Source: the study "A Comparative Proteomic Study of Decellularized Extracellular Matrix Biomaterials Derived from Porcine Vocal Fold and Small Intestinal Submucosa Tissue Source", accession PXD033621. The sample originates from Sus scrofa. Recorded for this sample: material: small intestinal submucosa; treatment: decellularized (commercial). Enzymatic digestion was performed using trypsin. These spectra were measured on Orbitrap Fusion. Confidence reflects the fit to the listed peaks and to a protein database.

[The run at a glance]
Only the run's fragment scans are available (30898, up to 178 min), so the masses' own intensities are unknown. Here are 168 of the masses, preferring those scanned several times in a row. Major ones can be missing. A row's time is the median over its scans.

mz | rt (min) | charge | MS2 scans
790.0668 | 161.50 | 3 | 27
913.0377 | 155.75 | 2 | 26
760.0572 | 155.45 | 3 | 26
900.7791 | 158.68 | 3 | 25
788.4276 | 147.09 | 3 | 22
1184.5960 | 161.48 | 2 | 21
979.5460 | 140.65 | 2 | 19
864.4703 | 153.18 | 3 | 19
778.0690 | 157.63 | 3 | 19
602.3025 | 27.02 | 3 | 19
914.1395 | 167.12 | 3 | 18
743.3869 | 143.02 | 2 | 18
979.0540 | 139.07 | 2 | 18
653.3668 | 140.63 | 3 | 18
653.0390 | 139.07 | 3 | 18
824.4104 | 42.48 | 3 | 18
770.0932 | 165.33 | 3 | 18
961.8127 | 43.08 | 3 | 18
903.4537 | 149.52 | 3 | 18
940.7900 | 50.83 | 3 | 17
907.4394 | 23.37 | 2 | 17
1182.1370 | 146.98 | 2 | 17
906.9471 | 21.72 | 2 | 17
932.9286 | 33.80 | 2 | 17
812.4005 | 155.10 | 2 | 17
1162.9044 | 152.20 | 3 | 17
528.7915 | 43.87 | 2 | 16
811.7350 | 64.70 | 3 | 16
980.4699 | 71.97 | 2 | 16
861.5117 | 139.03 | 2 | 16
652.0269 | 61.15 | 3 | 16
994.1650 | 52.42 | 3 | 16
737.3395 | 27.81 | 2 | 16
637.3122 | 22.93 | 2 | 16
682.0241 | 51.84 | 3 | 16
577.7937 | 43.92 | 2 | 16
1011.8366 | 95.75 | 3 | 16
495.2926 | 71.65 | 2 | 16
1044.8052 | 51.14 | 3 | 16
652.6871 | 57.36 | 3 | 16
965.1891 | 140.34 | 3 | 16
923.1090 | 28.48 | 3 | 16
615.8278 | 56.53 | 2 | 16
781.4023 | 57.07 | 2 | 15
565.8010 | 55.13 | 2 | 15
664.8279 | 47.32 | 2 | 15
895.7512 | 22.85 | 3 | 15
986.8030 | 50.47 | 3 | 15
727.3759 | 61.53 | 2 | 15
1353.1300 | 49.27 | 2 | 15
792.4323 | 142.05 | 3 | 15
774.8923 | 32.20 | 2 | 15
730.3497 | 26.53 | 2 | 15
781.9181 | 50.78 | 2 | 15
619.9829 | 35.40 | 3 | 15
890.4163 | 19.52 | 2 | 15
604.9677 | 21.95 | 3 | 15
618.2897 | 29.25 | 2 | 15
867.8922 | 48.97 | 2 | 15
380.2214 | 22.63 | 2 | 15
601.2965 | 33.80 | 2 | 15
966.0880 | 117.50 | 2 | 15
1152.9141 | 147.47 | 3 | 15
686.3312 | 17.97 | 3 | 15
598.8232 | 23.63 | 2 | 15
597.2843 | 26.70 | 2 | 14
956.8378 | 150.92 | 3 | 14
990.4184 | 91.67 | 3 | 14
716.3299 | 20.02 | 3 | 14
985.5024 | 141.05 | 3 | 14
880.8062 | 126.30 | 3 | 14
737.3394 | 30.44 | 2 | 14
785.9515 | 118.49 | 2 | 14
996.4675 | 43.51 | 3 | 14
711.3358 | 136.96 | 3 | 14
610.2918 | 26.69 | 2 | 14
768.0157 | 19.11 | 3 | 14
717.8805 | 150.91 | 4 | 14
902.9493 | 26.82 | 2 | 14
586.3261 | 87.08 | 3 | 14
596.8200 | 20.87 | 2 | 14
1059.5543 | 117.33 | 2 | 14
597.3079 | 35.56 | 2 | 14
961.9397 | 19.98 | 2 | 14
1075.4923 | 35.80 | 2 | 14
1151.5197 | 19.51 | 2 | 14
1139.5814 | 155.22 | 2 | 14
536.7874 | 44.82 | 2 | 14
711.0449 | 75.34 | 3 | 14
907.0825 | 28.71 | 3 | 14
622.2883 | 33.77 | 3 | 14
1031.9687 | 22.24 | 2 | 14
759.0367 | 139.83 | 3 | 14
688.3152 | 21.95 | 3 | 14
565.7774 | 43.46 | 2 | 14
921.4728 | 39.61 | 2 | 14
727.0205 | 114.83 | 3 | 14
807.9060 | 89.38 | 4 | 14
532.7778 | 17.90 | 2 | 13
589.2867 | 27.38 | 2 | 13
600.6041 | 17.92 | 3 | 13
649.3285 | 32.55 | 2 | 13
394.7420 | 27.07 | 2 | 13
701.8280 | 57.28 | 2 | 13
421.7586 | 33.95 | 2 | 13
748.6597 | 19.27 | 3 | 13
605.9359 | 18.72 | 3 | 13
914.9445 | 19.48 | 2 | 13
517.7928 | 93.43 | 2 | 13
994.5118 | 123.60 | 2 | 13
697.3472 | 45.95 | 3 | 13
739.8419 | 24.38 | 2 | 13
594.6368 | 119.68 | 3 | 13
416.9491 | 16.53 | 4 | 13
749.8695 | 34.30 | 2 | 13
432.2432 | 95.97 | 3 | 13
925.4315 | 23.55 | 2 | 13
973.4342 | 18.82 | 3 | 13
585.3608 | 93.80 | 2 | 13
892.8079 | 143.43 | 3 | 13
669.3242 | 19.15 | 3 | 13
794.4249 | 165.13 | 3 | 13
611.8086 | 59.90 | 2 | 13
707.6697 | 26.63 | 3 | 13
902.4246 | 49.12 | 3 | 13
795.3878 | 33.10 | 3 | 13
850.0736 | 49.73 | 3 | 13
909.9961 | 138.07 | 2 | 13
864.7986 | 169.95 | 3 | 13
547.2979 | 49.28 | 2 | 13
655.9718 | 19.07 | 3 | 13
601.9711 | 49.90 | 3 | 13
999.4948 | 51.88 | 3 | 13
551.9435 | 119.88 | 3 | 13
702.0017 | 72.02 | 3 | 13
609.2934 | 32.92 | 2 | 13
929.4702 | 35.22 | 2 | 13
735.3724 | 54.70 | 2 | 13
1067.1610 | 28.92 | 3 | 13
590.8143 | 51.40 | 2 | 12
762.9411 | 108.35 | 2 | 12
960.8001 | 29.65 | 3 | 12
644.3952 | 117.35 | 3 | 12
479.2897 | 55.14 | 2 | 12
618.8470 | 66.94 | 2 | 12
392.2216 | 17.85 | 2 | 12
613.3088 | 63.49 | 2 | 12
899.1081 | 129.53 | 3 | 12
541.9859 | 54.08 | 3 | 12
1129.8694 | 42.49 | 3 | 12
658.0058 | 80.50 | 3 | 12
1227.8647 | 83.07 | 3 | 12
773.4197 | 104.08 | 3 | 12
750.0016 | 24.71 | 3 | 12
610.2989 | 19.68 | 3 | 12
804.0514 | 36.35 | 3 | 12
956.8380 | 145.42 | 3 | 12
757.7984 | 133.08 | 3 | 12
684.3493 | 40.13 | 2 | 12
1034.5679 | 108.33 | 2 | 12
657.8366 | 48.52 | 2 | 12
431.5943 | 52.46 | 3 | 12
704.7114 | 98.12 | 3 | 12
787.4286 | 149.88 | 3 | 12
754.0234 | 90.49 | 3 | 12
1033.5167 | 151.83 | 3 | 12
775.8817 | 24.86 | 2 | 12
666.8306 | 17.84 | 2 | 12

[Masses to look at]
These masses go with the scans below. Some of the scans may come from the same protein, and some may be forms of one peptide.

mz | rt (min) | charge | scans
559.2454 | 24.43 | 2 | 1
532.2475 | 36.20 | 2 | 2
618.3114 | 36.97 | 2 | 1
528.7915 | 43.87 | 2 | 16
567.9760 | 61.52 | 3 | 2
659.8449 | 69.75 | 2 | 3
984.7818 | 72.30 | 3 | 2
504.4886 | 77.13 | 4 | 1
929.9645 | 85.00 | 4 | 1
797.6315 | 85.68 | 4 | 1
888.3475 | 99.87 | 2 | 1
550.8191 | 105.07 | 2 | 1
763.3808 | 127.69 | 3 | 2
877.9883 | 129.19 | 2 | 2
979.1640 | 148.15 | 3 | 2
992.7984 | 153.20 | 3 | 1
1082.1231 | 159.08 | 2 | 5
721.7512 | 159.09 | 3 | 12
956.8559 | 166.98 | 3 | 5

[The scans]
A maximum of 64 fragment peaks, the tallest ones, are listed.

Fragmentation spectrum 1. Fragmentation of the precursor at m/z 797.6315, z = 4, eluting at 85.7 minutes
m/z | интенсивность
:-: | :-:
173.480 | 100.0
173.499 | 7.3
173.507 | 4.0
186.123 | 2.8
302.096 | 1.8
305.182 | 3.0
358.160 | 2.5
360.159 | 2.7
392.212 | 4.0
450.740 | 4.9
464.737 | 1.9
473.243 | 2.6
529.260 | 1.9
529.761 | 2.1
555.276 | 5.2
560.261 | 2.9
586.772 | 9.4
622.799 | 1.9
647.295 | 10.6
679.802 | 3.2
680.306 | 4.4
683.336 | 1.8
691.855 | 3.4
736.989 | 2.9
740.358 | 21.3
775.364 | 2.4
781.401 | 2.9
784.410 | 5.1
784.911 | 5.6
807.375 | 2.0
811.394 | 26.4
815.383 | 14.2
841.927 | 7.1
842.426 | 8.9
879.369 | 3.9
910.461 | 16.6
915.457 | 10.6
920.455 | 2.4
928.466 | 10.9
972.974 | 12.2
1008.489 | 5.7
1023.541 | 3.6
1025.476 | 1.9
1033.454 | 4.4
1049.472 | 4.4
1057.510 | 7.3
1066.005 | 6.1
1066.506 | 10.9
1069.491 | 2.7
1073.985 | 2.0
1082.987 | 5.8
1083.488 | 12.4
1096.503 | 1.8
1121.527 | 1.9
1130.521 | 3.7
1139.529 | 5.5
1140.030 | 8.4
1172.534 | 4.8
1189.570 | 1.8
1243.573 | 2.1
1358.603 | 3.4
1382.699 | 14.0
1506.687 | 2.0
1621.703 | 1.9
Identified fragments:
305.182,y3 +TGK
392.212,y4 +S
555.276,y5 +Y
683.336,y6 +Q
740.358,y7 +G
811.394,y8 +A
910.461,y9 +V
1023.541,y10 +L
1382.699,y13 +PM[Dioxidation]V
691.855,y13++
784.410,y15++ +GK
841.927,y16++ +D
915.457,y17++ +F
972.974,y18++ +D
1008.489,y19++ +A
1066.005,y20++ +D
1130.521,y21++ +E
560.261,b5
647.295,b6 +S
815.383,b8 +PA
928.466,b9 +L
464.737,b9++
1057.510,b10 +E
529.260,b10++
1172.534,b11 +D
586.772,b11++
1243.573,b12 +A
1358.603,b13 +D
679.802,b13++
1033.454,b19++
1082.987,b20++ +V
1139.529,b21++ +L
186.123,y2-H2O
1121.527,y21-H2O++
1073.985,b20-H2O++
302.096,DAD internal
358.160,LED internal
360.159,PM[Dioxidation]V internal
473.243,PM[Dioxidation]VL internal
529.761,b10++ M+1
680.306,b13++ M+1
784.911,y15++ M+1
842.426,y16++ M+1
1066.506,y20++ M+1
1083.488,b20++ M+1
1140.030,b21++ M+1
Candidate peptides: {"FGAFHSPALEDADFDGKPM[Dioxidation]VLVAGQYSTGK": 0.85}
Source protein: EH domain containing 2 (EHD2, A0A8D0QZ29)

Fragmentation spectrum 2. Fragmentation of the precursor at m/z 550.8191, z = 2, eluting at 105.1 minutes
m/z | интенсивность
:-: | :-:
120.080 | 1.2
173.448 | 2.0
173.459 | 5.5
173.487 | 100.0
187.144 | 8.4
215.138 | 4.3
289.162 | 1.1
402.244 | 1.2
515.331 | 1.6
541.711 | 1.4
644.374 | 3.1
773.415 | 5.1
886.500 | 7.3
Identified fragments:
289.162,y2 +NR
402.244,y3 +L
515.331,y4 +L
644.374,y5 +E
773.415,y6 +E
886.500,y7 +L
215.138,b2 +TL
187.144,a2
Candidate peptides: {"TLLEELLNR": 0.99}
Source protein: Exocyst complex component 2 (EXOC2, A0A8D1NEP3)

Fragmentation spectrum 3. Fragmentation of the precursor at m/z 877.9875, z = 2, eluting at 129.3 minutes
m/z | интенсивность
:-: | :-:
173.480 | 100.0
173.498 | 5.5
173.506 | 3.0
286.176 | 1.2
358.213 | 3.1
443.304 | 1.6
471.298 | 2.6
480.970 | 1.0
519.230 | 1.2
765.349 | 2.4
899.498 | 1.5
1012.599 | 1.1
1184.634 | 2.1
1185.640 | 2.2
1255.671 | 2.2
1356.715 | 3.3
Identified fragments:
899.498,y7
1184.634,y10 +GDI
1255.671,y11 +A
1356.715,y12 +T
286.176,b3 +TAL
1185.640,y10 M+1
Candidate peptides: {"TALLTAGDIYLLSTFR": 0.90}
Source protein: Thrombospondin-3 (THBS3, A0A287AK31)

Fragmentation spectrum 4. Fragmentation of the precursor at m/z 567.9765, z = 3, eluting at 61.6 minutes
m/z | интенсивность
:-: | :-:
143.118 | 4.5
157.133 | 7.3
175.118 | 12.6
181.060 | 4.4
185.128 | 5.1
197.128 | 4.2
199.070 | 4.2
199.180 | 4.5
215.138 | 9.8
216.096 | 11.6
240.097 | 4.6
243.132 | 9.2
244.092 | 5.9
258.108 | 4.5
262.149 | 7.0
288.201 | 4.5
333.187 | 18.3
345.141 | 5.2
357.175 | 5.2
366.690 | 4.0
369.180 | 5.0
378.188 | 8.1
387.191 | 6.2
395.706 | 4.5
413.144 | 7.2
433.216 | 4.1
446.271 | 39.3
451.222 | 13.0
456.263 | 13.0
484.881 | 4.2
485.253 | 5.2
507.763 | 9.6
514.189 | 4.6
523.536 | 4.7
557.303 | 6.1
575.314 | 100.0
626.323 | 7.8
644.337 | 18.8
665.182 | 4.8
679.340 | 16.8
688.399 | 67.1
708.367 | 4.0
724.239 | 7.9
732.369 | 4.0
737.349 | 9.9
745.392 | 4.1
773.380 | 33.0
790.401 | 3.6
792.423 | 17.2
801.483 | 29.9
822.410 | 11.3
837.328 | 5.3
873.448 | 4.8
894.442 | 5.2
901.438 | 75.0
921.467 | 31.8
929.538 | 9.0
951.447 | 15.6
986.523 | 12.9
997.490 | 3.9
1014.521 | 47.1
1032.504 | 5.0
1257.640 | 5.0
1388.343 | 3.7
Identified fragments:
175.118,y1 +R
262.149,y2 +S
333.187,y3 +A
446.271,y4 +I
575.314,y5 +E
688.399,y6 +I
801.483,y7 +L
929.538,y8 +Q
644.337,b6
773.380,b7 +E
387.191,b7++
901.438,b8 +Q
451.222,b8++
1014.521,b9 +L
507.763,b9++
557.303,y5-H2O
626.323,b6-H2O
378.188,b7-H2O++
997.490,b9-NH3
986.523,a9
157.133,IA-CO internal
185.128,IA internal
215.138,IE-CO internal
240.097,EQ-H2O internal
243.132,IE internal
258.108,EQ internal
Candidate peptides: {"ARVESTEQLIEIASR": 0.99}
Source protein: Laminin subunit gamma-1 (LAMC1, A0A8D0REQ7)

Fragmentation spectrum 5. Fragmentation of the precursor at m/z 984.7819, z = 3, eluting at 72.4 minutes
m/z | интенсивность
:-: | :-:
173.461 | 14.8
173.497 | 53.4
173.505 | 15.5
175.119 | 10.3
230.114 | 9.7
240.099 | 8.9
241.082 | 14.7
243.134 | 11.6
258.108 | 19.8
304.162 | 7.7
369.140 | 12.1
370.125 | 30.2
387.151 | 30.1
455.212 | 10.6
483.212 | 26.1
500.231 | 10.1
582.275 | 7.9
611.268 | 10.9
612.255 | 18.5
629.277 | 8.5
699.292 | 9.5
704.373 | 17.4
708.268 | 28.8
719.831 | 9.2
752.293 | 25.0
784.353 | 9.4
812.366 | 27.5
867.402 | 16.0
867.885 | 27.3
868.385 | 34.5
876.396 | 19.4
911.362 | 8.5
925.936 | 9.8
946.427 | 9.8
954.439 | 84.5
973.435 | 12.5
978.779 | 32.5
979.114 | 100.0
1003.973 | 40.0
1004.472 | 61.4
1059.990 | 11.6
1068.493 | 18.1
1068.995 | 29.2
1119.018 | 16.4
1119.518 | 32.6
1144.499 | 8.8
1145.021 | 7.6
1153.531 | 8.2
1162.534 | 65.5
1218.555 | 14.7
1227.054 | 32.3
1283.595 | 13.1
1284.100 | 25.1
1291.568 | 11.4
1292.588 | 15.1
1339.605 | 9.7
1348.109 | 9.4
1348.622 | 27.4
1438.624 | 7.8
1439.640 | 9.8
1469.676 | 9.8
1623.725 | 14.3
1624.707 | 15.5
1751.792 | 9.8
Identified fragments:
175.119,y1 +R
304.162,y2 +E
704.373,y6
867.402,y7 +M[Dioxidation]
1004.472,y8 +H
1162.534,y10 +GT
1291.568,y11 +E
1438.624,y12 +F
719.831,y12++
1623.725,y15 +GGA
812.366,y15++
1751.792,y16 +Q
876.396,y16++
925.936,y17++ +V
954.439,y18++ +G
1003.973,y19++ +V
1068.493,y20++ +E
1119.018,y21++ +T
1227.054,y23++ +ES
1283.595,y24++ +L
1348.109,y25++ +E
258.108,b2 +QE
387.151,b3 +E
500.231,b4 +L
629.277,b5 +E
867.885,y16-NH3++
1059.990,y20-NH3++
1153.531,y22-H2O++
1218.555,y23-NH3++
1339.605,y25-NH3++
240.099,b2-H2O
241.082,b2-NH3
369.140,b3-H2O
370.125,b3-NH3
483.212,b4-NH3
611.268,b5-H2O
612.255,b5-NH3
699.292,b6-NH3
230.114,a2
978.779,precursor-H2O+++
979.114,precursor-NH3+++
243.134,EL internal
868.385,y16-NH3++ M+1
1068.995,y20++ M+1
1119.518,y21++ M+1
1284.100,y24++ M+1
1348.622,y25++ M+1
Candidate peptides: {"QEELESTEVGVQGGAFEGTHM[Dioxidation]GPFVER": 0.90}
Source protein: EH domain containing 2 (EHD2, A0A8D0QZ29)

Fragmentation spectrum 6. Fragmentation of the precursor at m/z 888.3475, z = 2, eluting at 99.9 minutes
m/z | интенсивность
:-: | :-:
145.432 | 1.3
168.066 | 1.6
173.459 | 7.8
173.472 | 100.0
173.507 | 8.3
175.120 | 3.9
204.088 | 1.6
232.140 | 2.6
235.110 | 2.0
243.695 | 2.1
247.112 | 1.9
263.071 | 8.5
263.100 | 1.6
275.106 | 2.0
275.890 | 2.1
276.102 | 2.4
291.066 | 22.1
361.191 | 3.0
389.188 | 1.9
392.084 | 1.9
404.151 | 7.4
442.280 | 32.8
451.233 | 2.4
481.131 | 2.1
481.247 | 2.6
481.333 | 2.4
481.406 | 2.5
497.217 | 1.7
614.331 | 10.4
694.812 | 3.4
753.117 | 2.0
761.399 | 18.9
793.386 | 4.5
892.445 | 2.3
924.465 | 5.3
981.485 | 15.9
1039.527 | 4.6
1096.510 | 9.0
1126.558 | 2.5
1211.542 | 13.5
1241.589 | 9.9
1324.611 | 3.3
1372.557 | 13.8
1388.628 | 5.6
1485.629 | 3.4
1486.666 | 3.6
Identified fragments:
175.120,y1 +R
232.140,y2 +G
442.280,y4 +PL
614.331,y6 +GD
761.399,y7 +F
924.465,y8 +Y
981.485,y9 +G
1096.510,y10 +D
1211.542,y11 +D
1372.557,y12 +C[Carboxymethyl]
1485.629,y13 +L
291.066,b2 +C[Carboxymethyl]E
404.151,b3 +L
263.071,a2
247.112,LC[Carboxymethyl]-CO internal
275.106,LC[Carboxymethyl] internal
Candidate peptides: {"C[Carboxymethyl]ELC[Carboxymethyl]DDGYFGDPLGR": 0.99}
Source protein: Laminin subunit gamma-1 (LAMC1, A0A8D0REQ7)

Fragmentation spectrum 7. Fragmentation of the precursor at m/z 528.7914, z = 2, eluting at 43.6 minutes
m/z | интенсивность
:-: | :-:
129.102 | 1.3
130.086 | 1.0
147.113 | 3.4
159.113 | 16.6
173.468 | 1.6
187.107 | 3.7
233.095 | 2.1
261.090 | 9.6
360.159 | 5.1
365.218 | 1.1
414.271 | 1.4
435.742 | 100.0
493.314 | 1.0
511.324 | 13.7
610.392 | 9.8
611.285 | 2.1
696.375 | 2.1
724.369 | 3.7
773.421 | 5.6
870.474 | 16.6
Identified fragments: -
Candidate peptides: no confident match

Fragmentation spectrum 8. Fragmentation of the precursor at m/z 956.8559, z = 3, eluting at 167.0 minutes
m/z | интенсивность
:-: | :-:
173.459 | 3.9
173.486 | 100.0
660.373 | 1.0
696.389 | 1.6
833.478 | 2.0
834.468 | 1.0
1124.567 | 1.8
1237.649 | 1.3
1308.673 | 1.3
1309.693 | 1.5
Identified fragments:
833.478,y7
1124.567,y9 +M[Dioxidation]Q
1237.649,y10 +L
1308.673,y11 +A
Candidate peptides: {"ALGGVGPVDLLVNNAAVALM[Dioxidation]QPFLEVTK": 0.40}
Source protein: L-xylulose reductase (A0A8D1S7P3), if the peptide is right

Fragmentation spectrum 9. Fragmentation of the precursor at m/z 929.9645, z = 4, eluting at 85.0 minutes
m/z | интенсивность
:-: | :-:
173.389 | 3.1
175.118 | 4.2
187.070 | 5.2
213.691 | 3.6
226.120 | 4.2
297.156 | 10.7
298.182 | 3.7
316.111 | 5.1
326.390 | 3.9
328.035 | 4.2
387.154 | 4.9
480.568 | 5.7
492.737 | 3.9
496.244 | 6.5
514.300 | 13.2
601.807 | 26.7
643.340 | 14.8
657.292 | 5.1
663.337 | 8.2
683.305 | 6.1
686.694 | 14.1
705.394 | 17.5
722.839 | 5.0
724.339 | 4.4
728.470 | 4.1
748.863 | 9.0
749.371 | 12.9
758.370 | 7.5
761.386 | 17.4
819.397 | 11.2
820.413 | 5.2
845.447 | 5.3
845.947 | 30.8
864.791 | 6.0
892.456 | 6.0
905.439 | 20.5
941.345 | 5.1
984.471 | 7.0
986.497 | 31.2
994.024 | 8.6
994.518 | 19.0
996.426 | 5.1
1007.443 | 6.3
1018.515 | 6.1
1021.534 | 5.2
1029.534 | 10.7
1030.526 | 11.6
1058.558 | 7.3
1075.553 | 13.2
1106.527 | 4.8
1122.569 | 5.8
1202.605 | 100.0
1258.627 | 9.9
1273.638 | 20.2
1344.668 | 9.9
Identified fragments:
175.118,y1 +R
514.300,y4 +PLE
643.340,y5 +E
758.370,y6 +D
905.439,y7 +F
1018.515,y8 +I
1202.605,y10 +PS
601.807,y10++
1273.638,y11 +A
1344.668,y12 +A
496.244,b5
761.386,b8 +PPA
986.497,b11 +PGA
845.947,b18++
994.024,b21++ +PAQ
1029.534,b22++ +A
1122.569,b24++ +GE
187.070,AD internal
226.120,APG internal
297.156,PAQ internal
387.154,AGEE internal
994.518,b21++ M+1
Candidate peptides: {"TPAPEPPAPGAPPKPADVPAQAGEEAAPSIFDEPLER": 0.90}
Source protein: Leiomodin-1 (A0A8D0QU34)

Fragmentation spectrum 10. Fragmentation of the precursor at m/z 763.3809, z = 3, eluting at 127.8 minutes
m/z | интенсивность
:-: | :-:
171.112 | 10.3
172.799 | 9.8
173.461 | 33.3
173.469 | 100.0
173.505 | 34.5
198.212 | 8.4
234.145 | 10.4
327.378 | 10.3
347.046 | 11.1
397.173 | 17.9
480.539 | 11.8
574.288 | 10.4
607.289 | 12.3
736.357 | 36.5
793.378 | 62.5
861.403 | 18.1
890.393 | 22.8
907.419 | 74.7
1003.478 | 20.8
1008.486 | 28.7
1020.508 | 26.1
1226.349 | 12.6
Identified fragments:
234.145,y2 +SK
397.173,y3 +M[Dioxidation]
736.357,y6 +PEI
793.378,y7 +G
907.419,y8 +N
1020.508,y9 +I
171.112,b2 +AV
861.403,b9
1008.486,b10 +F
890.393,y8-NH3
1003.478,y9-NH3
Candidate peptides: {"AVANETGAFFFLINGPEIM[Dioxidation]SK": 0.40}
Source protein: Transitional endoplasmic reticulum ATPase (VCP, P03974), if the peptide is right

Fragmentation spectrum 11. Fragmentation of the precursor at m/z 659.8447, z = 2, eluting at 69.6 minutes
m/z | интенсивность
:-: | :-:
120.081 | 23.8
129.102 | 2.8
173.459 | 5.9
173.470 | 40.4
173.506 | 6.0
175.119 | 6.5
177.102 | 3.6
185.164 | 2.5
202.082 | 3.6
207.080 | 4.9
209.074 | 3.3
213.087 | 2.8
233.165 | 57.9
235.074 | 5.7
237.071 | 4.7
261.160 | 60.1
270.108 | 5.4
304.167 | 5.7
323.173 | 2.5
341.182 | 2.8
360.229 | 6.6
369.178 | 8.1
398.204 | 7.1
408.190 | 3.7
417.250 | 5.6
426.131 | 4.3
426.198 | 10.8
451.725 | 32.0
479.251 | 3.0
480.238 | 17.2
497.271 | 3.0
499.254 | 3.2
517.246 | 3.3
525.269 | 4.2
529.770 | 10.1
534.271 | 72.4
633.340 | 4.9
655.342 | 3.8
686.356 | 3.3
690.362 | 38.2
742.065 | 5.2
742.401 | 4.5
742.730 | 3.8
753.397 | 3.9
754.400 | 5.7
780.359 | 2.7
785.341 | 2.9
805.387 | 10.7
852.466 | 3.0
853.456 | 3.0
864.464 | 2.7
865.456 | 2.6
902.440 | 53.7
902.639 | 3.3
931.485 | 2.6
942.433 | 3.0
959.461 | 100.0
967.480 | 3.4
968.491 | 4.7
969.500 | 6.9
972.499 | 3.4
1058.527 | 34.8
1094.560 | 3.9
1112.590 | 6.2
Identified fragments:
175.119,y1 +R
534.271,y4 +PVM[Dioxidation]
633.340,y5 +V
690.362,y6 +G
805.387,y7 +D
902.440,y8 +P
451.725,y8++
959.461,y9 +G
480.238,y9++
1058.527,y10 +V
529.770,y10++
261.160,b2 +FL
360.229,b3 +V
417.250,b4 +G
686.356,b7 +PDG
517.246,y4-NH3
942.433,y9-NH3
864.464,b9-H2O
233.165,a2
213.087,PD internal
270.108,GPD internal
369.178,VGPD internal
120.081,F immonium
Candidate peptides: {"FLVGPDGVPVM[Dioxidation]R": 0.90}
Source protein: Glutathione peroxidase (A0A8D1MGB1)

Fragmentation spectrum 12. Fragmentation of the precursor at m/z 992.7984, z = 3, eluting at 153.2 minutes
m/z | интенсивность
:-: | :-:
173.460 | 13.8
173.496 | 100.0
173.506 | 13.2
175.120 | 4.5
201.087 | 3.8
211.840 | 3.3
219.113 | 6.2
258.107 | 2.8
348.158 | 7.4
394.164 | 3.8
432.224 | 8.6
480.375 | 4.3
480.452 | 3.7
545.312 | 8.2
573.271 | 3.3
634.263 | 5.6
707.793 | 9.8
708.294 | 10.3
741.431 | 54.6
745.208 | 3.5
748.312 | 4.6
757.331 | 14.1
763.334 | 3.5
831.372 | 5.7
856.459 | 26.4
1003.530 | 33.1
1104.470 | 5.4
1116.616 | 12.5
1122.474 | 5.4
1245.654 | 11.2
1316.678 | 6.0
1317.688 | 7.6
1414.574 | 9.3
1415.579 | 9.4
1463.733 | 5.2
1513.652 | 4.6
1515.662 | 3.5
Identified fragments:
175.120,y1 +R
432.224,y3 +QE
545.312,y4 +I
741.431,y6 +PV
856.459,y7 +D
1003.530,y8 +F
1116.616,y9 +L
1245.654,y10 +E
763.334,b8
1122.474,b11 +EET
1414.574,b13 +YE
1513.652,b14 +V
573.271,b6-H2O
1104.470,b11-H2O
201.087,AE internal
219.113,FA internal
348.158,FAE internal
394.164,ETY internal
1415.579,b13 M+1
Candidate peptides: {"TVGM[Dioxidation]VAGDEETYEVFAELFDPVIQER": 0.85}
Source protein: Creatine kinase U-type, mitochondrial (CKMT1, Q29577)

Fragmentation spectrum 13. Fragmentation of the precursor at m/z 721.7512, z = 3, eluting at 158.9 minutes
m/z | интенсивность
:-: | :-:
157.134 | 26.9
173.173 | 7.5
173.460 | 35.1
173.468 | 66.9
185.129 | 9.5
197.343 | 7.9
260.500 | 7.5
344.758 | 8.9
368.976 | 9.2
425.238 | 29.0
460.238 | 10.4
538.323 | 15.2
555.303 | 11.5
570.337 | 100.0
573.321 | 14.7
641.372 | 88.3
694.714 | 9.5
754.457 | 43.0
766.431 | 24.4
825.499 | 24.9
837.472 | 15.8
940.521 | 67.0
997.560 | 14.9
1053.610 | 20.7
Identified fragments:
570.337,y5
641.372,y6 +A
754.457,y7 +I
825.499,y8 +A
940.521,y9 +D
1053.610,y10 +I
185.129,b2 +AI
460.238,b5 +STS
573.321,b6 +L
997.560,b10
555.303,b6-H2O
157.134,a2
425.238,PVLD internal
538.323,PVLDL internal
Candidate peptides: {"AISTSLPVLDLIDAIAPNAIR": 0.99}
Source protein: Plastin 1 (PLS1, A0A8D1XIS4)

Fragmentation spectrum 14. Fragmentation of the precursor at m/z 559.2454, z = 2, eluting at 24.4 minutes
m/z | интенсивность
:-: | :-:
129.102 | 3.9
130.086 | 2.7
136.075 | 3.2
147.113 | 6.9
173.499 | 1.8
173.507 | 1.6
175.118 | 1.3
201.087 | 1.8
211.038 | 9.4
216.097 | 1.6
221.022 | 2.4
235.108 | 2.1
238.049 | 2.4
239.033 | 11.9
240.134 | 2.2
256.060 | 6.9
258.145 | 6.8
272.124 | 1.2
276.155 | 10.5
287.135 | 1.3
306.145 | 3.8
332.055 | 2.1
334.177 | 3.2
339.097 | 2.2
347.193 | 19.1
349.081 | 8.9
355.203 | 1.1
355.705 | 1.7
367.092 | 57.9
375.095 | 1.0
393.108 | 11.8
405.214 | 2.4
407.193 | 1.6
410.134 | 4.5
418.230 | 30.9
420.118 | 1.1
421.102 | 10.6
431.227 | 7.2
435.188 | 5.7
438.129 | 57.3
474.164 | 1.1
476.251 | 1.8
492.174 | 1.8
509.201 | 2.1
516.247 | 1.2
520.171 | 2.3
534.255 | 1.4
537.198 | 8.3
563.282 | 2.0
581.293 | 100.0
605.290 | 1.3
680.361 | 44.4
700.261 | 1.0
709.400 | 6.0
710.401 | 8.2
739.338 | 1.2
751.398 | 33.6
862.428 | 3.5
Identified fragments:
147.113,y1 +K
276.155,y2 +E
347.193,y3 +A
418.230,y4 +A
581.293,y5 +Y
680.361,y6 +V
751.398,y7 +A
239.033,b2 +C[Trioxidation]S
367.092,b3 +Q
438.129,b4 +A
537.198,b5 +V
700.261,b6 +Y
129.102,y1-H2O
130.086,y1-NH3
258.145,y2-H2O
563.282,y5-H2O
862.428,y8-NH3
431.227,y8-H2O++
221.022,b2-H2O
349.081,b3-H2O
420.118,b4-H2O
421.102,b4-NH3
520.171,b5-NH3
211.038,a2
339.097,a3
410.134,a4
509.201,a5
201.087,AE internal
216.097,SQ internal
235.108,YA internal
272.124,AAE internal
287.135,SQA internal
306.145,YAA internal
334.177,AVY internal
405.214,AVYA internal
435.188,YAAE internal
136.075,Y immonium
Candidate peptides: {"C[Trioxidation]SQAVYAAEK": 0.85}
Source protein: Cysteine and glycine-rich protein 1 (CSRP1, A0A8D0PXJ1)

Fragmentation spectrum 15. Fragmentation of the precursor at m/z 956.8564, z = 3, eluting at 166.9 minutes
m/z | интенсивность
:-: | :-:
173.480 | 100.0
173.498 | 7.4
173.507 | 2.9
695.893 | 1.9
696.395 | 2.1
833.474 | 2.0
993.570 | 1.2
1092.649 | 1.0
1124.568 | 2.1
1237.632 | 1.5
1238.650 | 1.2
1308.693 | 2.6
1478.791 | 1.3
Identified fragments:
833.474,y7
1124.568,y9 +M[Dioxidation]Q
1237.632,y10 +L
1308.693,y11 +A
1478.791,y13 +AV
Candidate peptides: {"ALGGVGPVDLLVNNAAVALM[Dioxidation]QPFLEVTK": 0.40}
Source protein: L-xylulose reductase (A0A8D1S7P3), if the peptide is right

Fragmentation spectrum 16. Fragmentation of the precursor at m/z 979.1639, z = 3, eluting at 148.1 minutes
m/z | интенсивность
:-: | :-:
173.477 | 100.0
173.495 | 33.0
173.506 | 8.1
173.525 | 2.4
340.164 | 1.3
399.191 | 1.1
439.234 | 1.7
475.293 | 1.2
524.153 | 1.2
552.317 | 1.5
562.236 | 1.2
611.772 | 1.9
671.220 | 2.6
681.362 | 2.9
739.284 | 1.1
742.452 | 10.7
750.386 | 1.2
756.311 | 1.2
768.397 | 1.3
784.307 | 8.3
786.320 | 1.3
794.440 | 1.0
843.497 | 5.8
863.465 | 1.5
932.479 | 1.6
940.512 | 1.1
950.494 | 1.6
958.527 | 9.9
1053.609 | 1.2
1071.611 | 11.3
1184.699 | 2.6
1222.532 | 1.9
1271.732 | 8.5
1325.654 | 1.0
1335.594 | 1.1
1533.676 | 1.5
Identified fragments:
475.293,y5
742.452,y8 +PGI
843.497,y9 +T
958.527,y10 +D
1071.611,y11 +I
1184.699,y12 +I
1271.732,y13 +S
671.220,b5
784.307,b6 +L
1222.532,b10
940.512,y10-H2O
1053.609,y11-H2O
1533.676,b13-H2O
756.311,a6
340.164,PNQ internal
439.234,PNQV internal
524.153,M[Dioxidation]C[Carboxymethyl]AQ internal
552.317,PNQVL internal
681.362,PNQVLE internal
Candidate peptides: {"FM[Dioxidation]C[Carboxymethyl]AQLPNQVLESISIIDTPGILSGAK": 0.40}
Source protein: EH domain containing 2 (EHD2, A0A8D0QZ29), if the peptide is right

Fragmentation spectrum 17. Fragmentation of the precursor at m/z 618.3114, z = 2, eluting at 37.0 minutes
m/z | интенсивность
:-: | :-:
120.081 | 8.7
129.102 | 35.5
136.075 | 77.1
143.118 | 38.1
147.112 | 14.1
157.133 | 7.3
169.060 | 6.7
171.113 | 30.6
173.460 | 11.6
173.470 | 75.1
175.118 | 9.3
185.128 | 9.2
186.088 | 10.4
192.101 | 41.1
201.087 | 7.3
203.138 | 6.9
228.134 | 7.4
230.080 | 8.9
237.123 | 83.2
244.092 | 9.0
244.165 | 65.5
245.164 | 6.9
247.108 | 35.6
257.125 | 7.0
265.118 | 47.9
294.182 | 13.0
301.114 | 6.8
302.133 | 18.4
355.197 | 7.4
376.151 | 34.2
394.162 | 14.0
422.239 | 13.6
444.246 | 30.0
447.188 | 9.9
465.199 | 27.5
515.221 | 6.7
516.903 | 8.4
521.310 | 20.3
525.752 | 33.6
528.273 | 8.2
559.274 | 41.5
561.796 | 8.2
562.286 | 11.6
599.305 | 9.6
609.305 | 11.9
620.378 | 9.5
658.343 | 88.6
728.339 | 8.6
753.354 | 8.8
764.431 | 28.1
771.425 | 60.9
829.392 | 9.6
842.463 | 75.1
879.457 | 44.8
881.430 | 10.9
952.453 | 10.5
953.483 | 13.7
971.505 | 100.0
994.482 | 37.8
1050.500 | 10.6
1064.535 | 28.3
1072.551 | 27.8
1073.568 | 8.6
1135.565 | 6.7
Identified fragments:
147.112,y1 +K
244.165,y2 +P
444.246,y4 +AE
559.274,y5 +D
658.343,y6 +V
771.425,y7 +I
842.463,y8 +A
971.505,y9 +E
1072.551,y10 +T
265.118,b2 +YT
394.162,b3 +E
465.199,b4 +A
129.102,y1-H2O
355.197,y3-H2O
528.273,y10-NH3++
247.108,b2-H2O
376.151,b3-H2O
447.188,b4-H2O
237.123,a2
609.305,precursor-H2O++
157.133,AI-CO internal
185.128,AI internal
201.087,EA internal
302.133,TEA internal
136.075,Y immonium
Candidate peptides: {"YTEAIVDAEPK": 0.99}
Source protein: ABI family member 3 binding protein (ABI3BP, A0A8D1C1Z1)
Likely also present: VAGQDGSVVQFK [z=2] - b2 171.113, b3 228.134, y2 294.182, y3 422.239, y4 521.310, y5 620.378, y7 764.431, y8 879.457, y10 1064.535

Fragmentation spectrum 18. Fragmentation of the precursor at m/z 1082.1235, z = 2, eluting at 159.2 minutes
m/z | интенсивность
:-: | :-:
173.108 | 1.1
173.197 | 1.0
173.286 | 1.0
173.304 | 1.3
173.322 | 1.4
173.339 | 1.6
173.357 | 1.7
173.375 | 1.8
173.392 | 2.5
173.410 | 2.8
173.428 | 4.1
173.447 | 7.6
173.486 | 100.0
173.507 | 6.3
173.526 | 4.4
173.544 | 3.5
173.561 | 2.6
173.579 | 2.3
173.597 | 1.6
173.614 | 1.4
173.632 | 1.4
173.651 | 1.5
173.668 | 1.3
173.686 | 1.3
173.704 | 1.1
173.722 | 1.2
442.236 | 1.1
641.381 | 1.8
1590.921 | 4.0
Identified fragments:
641.381,y6
1590.921,y15
442.236,b5-H2O
Candidate peptides: {"AISTSLPVLDLIDAIAPNAIR": 0.60}
Source protein: Plastin 1 (PLS1, A0A8D1XIS4), if the peptide is right

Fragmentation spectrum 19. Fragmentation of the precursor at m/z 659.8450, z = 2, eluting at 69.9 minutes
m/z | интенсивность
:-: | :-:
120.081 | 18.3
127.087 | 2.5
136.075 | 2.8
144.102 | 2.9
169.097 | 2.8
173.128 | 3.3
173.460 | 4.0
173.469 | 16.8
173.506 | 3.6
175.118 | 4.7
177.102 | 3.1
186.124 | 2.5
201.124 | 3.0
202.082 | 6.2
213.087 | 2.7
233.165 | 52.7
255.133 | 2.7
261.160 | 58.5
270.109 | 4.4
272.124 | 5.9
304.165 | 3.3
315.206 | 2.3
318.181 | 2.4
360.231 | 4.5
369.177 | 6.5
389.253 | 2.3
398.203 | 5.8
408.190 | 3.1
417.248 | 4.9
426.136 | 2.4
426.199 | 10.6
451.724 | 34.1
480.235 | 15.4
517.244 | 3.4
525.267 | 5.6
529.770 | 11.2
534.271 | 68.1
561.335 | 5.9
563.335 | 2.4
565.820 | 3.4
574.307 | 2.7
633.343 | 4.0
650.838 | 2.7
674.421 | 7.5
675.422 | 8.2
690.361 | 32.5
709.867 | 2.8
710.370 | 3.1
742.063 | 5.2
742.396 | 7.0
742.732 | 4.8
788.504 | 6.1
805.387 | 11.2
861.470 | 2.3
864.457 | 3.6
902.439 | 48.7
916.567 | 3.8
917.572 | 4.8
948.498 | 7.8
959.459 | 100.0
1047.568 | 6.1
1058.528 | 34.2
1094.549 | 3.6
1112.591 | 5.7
Same precursor as scan 11 and at about the same time. A modification may sit on another residue here, which would move the fragments between the two sites. Shared peaks include scan 11's y6, y7, y8, y8++, y9, y9++, y10 and y10++.
Identified fragments:
175.118,y1 +R
534.271,y4 +P[Oxidation]VM[Oxidation]
633.343,y5 +V
690.361,y6 +G
805.387,y7 +D
902.439,y8 +P
451.724,y8++
959.459,y9 +G
480.235,y9++
1058.528,y10 +V
529.770,y10++
261.160,b2 +FL
360.231,b3 +V
417.248,b4 +G
517.244,y4-NH3
233.165,a2
389.253,a4
650.838,precursor-H2O++
213.087,PD internal
270.109,GPD internal
272.124,DGV internal
369.177,VGPD internal
120.081,F immonium
Candidate peptides: {"FLVGPDGVP[Oxidation]VM[Oxidation]R": 0.75}
Source protein: Glutathione peroxidase (A0A8D1MGB1), if the peptide is right

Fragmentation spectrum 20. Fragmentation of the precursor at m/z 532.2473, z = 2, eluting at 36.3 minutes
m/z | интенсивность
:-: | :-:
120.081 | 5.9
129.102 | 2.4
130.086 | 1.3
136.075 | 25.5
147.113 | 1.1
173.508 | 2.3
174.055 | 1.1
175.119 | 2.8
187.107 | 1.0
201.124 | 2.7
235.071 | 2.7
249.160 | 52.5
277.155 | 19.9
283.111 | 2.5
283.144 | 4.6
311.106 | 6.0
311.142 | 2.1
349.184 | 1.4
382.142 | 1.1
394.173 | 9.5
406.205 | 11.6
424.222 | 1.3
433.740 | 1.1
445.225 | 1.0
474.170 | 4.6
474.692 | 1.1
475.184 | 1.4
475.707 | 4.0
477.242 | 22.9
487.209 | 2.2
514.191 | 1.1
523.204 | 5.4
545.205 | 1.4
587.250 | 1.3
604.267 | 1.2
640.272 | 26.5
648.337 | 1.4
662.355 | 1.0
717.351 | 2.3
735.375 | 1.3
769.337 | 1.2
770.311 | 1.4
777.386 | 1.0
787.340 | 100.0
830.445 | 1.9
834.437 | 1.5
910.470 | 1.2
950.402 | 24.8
Identified fragments:
175.119,y1 +R
349.184,y3 +SS
406.205,y4 +G
477.242,y5 +A
640.272,y6 +M[Dioxidation]
787.340,y7 +F
394.173,y7++
950.402,y8 +Y
475.707,y8++
277.155,b2 +IY
424.222,b3 +F
587.250,b4 +M[Dioxidation]
769.337,y7-H2O
770.311,y7-NH3
249.160,a2
283.111,FM[Dioxidation]-CO internal
283.144,YF-CO internal
311.106,FM[Dioxidation] internal
311.142,YF internal
382.142,FM[Dioxidation]A internal
474.170,YFM[Dioxidation] internal
545.205,YFM[Dioxidation]A internal
120.081,F immonium
136.075,Y immonium
Candidate peptides: {"IYFM[Dioxidation]AGSSR": 0.90}
Source protein: Endoplasmin (HSP90B1, Q29092)

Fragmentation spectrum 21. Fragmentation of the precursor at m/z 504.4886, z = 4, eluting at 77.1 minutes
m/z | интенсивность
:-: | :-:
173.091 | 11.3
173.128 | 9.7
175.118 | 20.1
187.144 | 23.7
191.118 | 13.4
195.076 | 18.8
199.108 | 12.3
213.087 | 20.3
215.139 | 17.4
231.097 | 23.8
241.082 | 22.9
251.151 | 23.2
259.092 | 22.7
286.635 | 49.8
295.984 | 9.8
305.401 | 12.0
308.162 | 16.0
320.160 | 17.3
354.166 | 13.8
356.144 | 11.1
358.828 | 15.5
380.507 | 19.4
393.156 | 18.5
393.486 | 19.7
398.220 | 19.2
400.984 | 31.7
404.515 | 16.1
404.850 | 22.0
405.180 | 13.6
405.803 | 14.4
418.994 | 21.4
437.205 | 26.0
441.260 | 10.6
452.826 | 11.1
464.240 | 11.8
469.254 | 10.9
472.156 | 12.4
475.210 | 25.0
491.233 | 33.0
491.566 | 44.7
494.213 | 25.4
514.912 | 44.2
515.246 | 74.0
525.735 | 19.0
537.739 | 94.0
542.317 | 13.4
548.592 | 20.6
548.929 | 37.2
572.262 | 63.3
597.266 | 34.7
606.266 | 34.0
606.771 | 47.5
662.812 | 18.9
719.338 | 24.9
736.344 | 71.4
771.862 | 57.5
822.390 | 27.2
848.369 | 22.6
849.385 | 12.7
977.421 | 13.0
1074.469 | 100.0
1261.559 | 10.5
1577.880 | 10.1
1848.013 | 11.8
Identified fragments:
175.118,y1 +R
475.210,y3 +HM[Dioxidation]
572.262,y4 +P
286.635,y4++
719.338,y5 +F
848.369,y6 +E
977.421,y7 +E
1074.469,y8 +P
537.739,y8++
358.828,y8+++
606.266,y9++ +H
404.515,y9+++
662.812,y10++ +L
736.344,y11++ +F
491.233,y11+++
771.862,y12++ +A
514.912,y12+++
822.390,y13++ +T
548.592,y13+++
259.092,b2 +EE
597.266,y9-H2O++
241.082,b2-H2O
354.166,b3-H2O
231.097,a2
173.091,TA internal
187.144,LT-CO internal
215.139,LT internal
251.151,LH internal
320.160,TAF internal
356.144,PEE internal
398.220,FLH internal
469.254,AFLH internal
404.850,y9+++ M+1
491.566,y11+++ M+1
515.246,y12+++ M+1
548.929,y13+++ M+1
606.771,y9++ M+1
Candidate peptides: {"EELTAFLHPEEFPHM[Dioxidation]R": 0.90}
Source protein: Reticulocalbin-3 (RCN3, A0A8D1X3N0)

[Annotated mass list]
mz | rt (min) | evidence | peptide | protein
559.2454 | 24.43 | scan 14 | C[Trioxidation]SQAVYAAEK | CSRP1
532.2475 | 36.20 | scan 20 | IYFM[Dioxidation]AGSSR | HSP90B1
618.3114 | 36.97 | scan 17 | YTEAIVDAEPK | ABI3BP
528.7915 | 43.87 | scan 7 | unknown | -
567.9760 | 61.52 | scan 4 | ARVESTEQLIEIASR | LAMC1
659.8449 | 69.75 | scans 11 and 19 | FLVGPDGVPVM[Dioxidation]R | Glutathione peroxidase (A0A8D1MGB1)
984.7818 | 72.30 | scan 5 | QEELESTEVGVQGGAFEGTHM[Dioxidation]GPFVER | EHD2
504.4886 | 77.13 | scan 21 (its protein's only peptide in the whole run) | EELTAFLHPEEFPHM[Dioxidation]R | RCN3 (rests on one peptide)
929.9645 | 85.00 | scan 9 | TPAPEPPAPGAPPKPADVPAQAGEEAAPSIFDEPLER | Leiomodin-1 (A0A8D0QU34)
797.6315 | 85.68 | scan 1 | FGAFHSPALEDADFDGKPM[Dioxidation]VLVAGQYSTGK | EHD2
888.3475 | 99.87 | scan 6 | C[Carboxymethyl]ELC[Carboxymethyl]DDGYFGDPLGR | LAMC1
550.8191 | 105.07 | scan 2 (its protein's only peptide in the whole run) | TLLEELLNR | EXOC2 (rests on one peptide)
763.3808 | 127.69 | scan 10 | AVANETGAFFFLINGPEIM[Dioxidation]SK (only a guess) | VCP, if the peptide is right
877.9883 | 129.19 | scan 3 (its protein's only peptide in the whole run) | TALLTAGDIYLLSTFR | THBS3 (rests on one peptide)
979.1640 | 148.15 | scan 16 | FM[Dioxidation]C[Carboxymethyl]AQLPNQVLESISIIDTPGILSGAK (only a guess) | EHD2, if the peptide is right
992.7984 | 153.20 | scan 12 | TVGM[Dioxidation]VAGDEETYEVFAELFDPVIQER | CKMT1
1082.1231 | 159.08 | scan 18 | AISTSLPVLDLIDAIAPNAIR (uncertain) | PLS1, if the peptide is right
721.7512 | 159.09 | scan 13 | AISTSLPVLDLIDAIAPNAIR | PLS1
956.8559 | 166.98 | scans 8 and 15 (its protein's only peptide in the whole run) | ALGGVGPVDLLVNNAAVALM[Dioxidation]QPFLEVTK (only a guess) | L-xylulose reductase (A0A8D1S7P3), if the peptide is right (rests on one peptide)

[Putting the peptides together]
- Scans 1 and 5: 2 peptides of EH domain containing 2 (EHD2, A0A8D0QZ29). These scans cover residues 42-71 and 399-425 of its 543 residues. Scan 16 may belong here too.
- Scans 4 and 6: 2 peptides of Laminin subunit gamma-1 (LAMC1, A0A8D0REQ7). These scans cover residues 803-817 and 1135-1149 of its 1608 residues.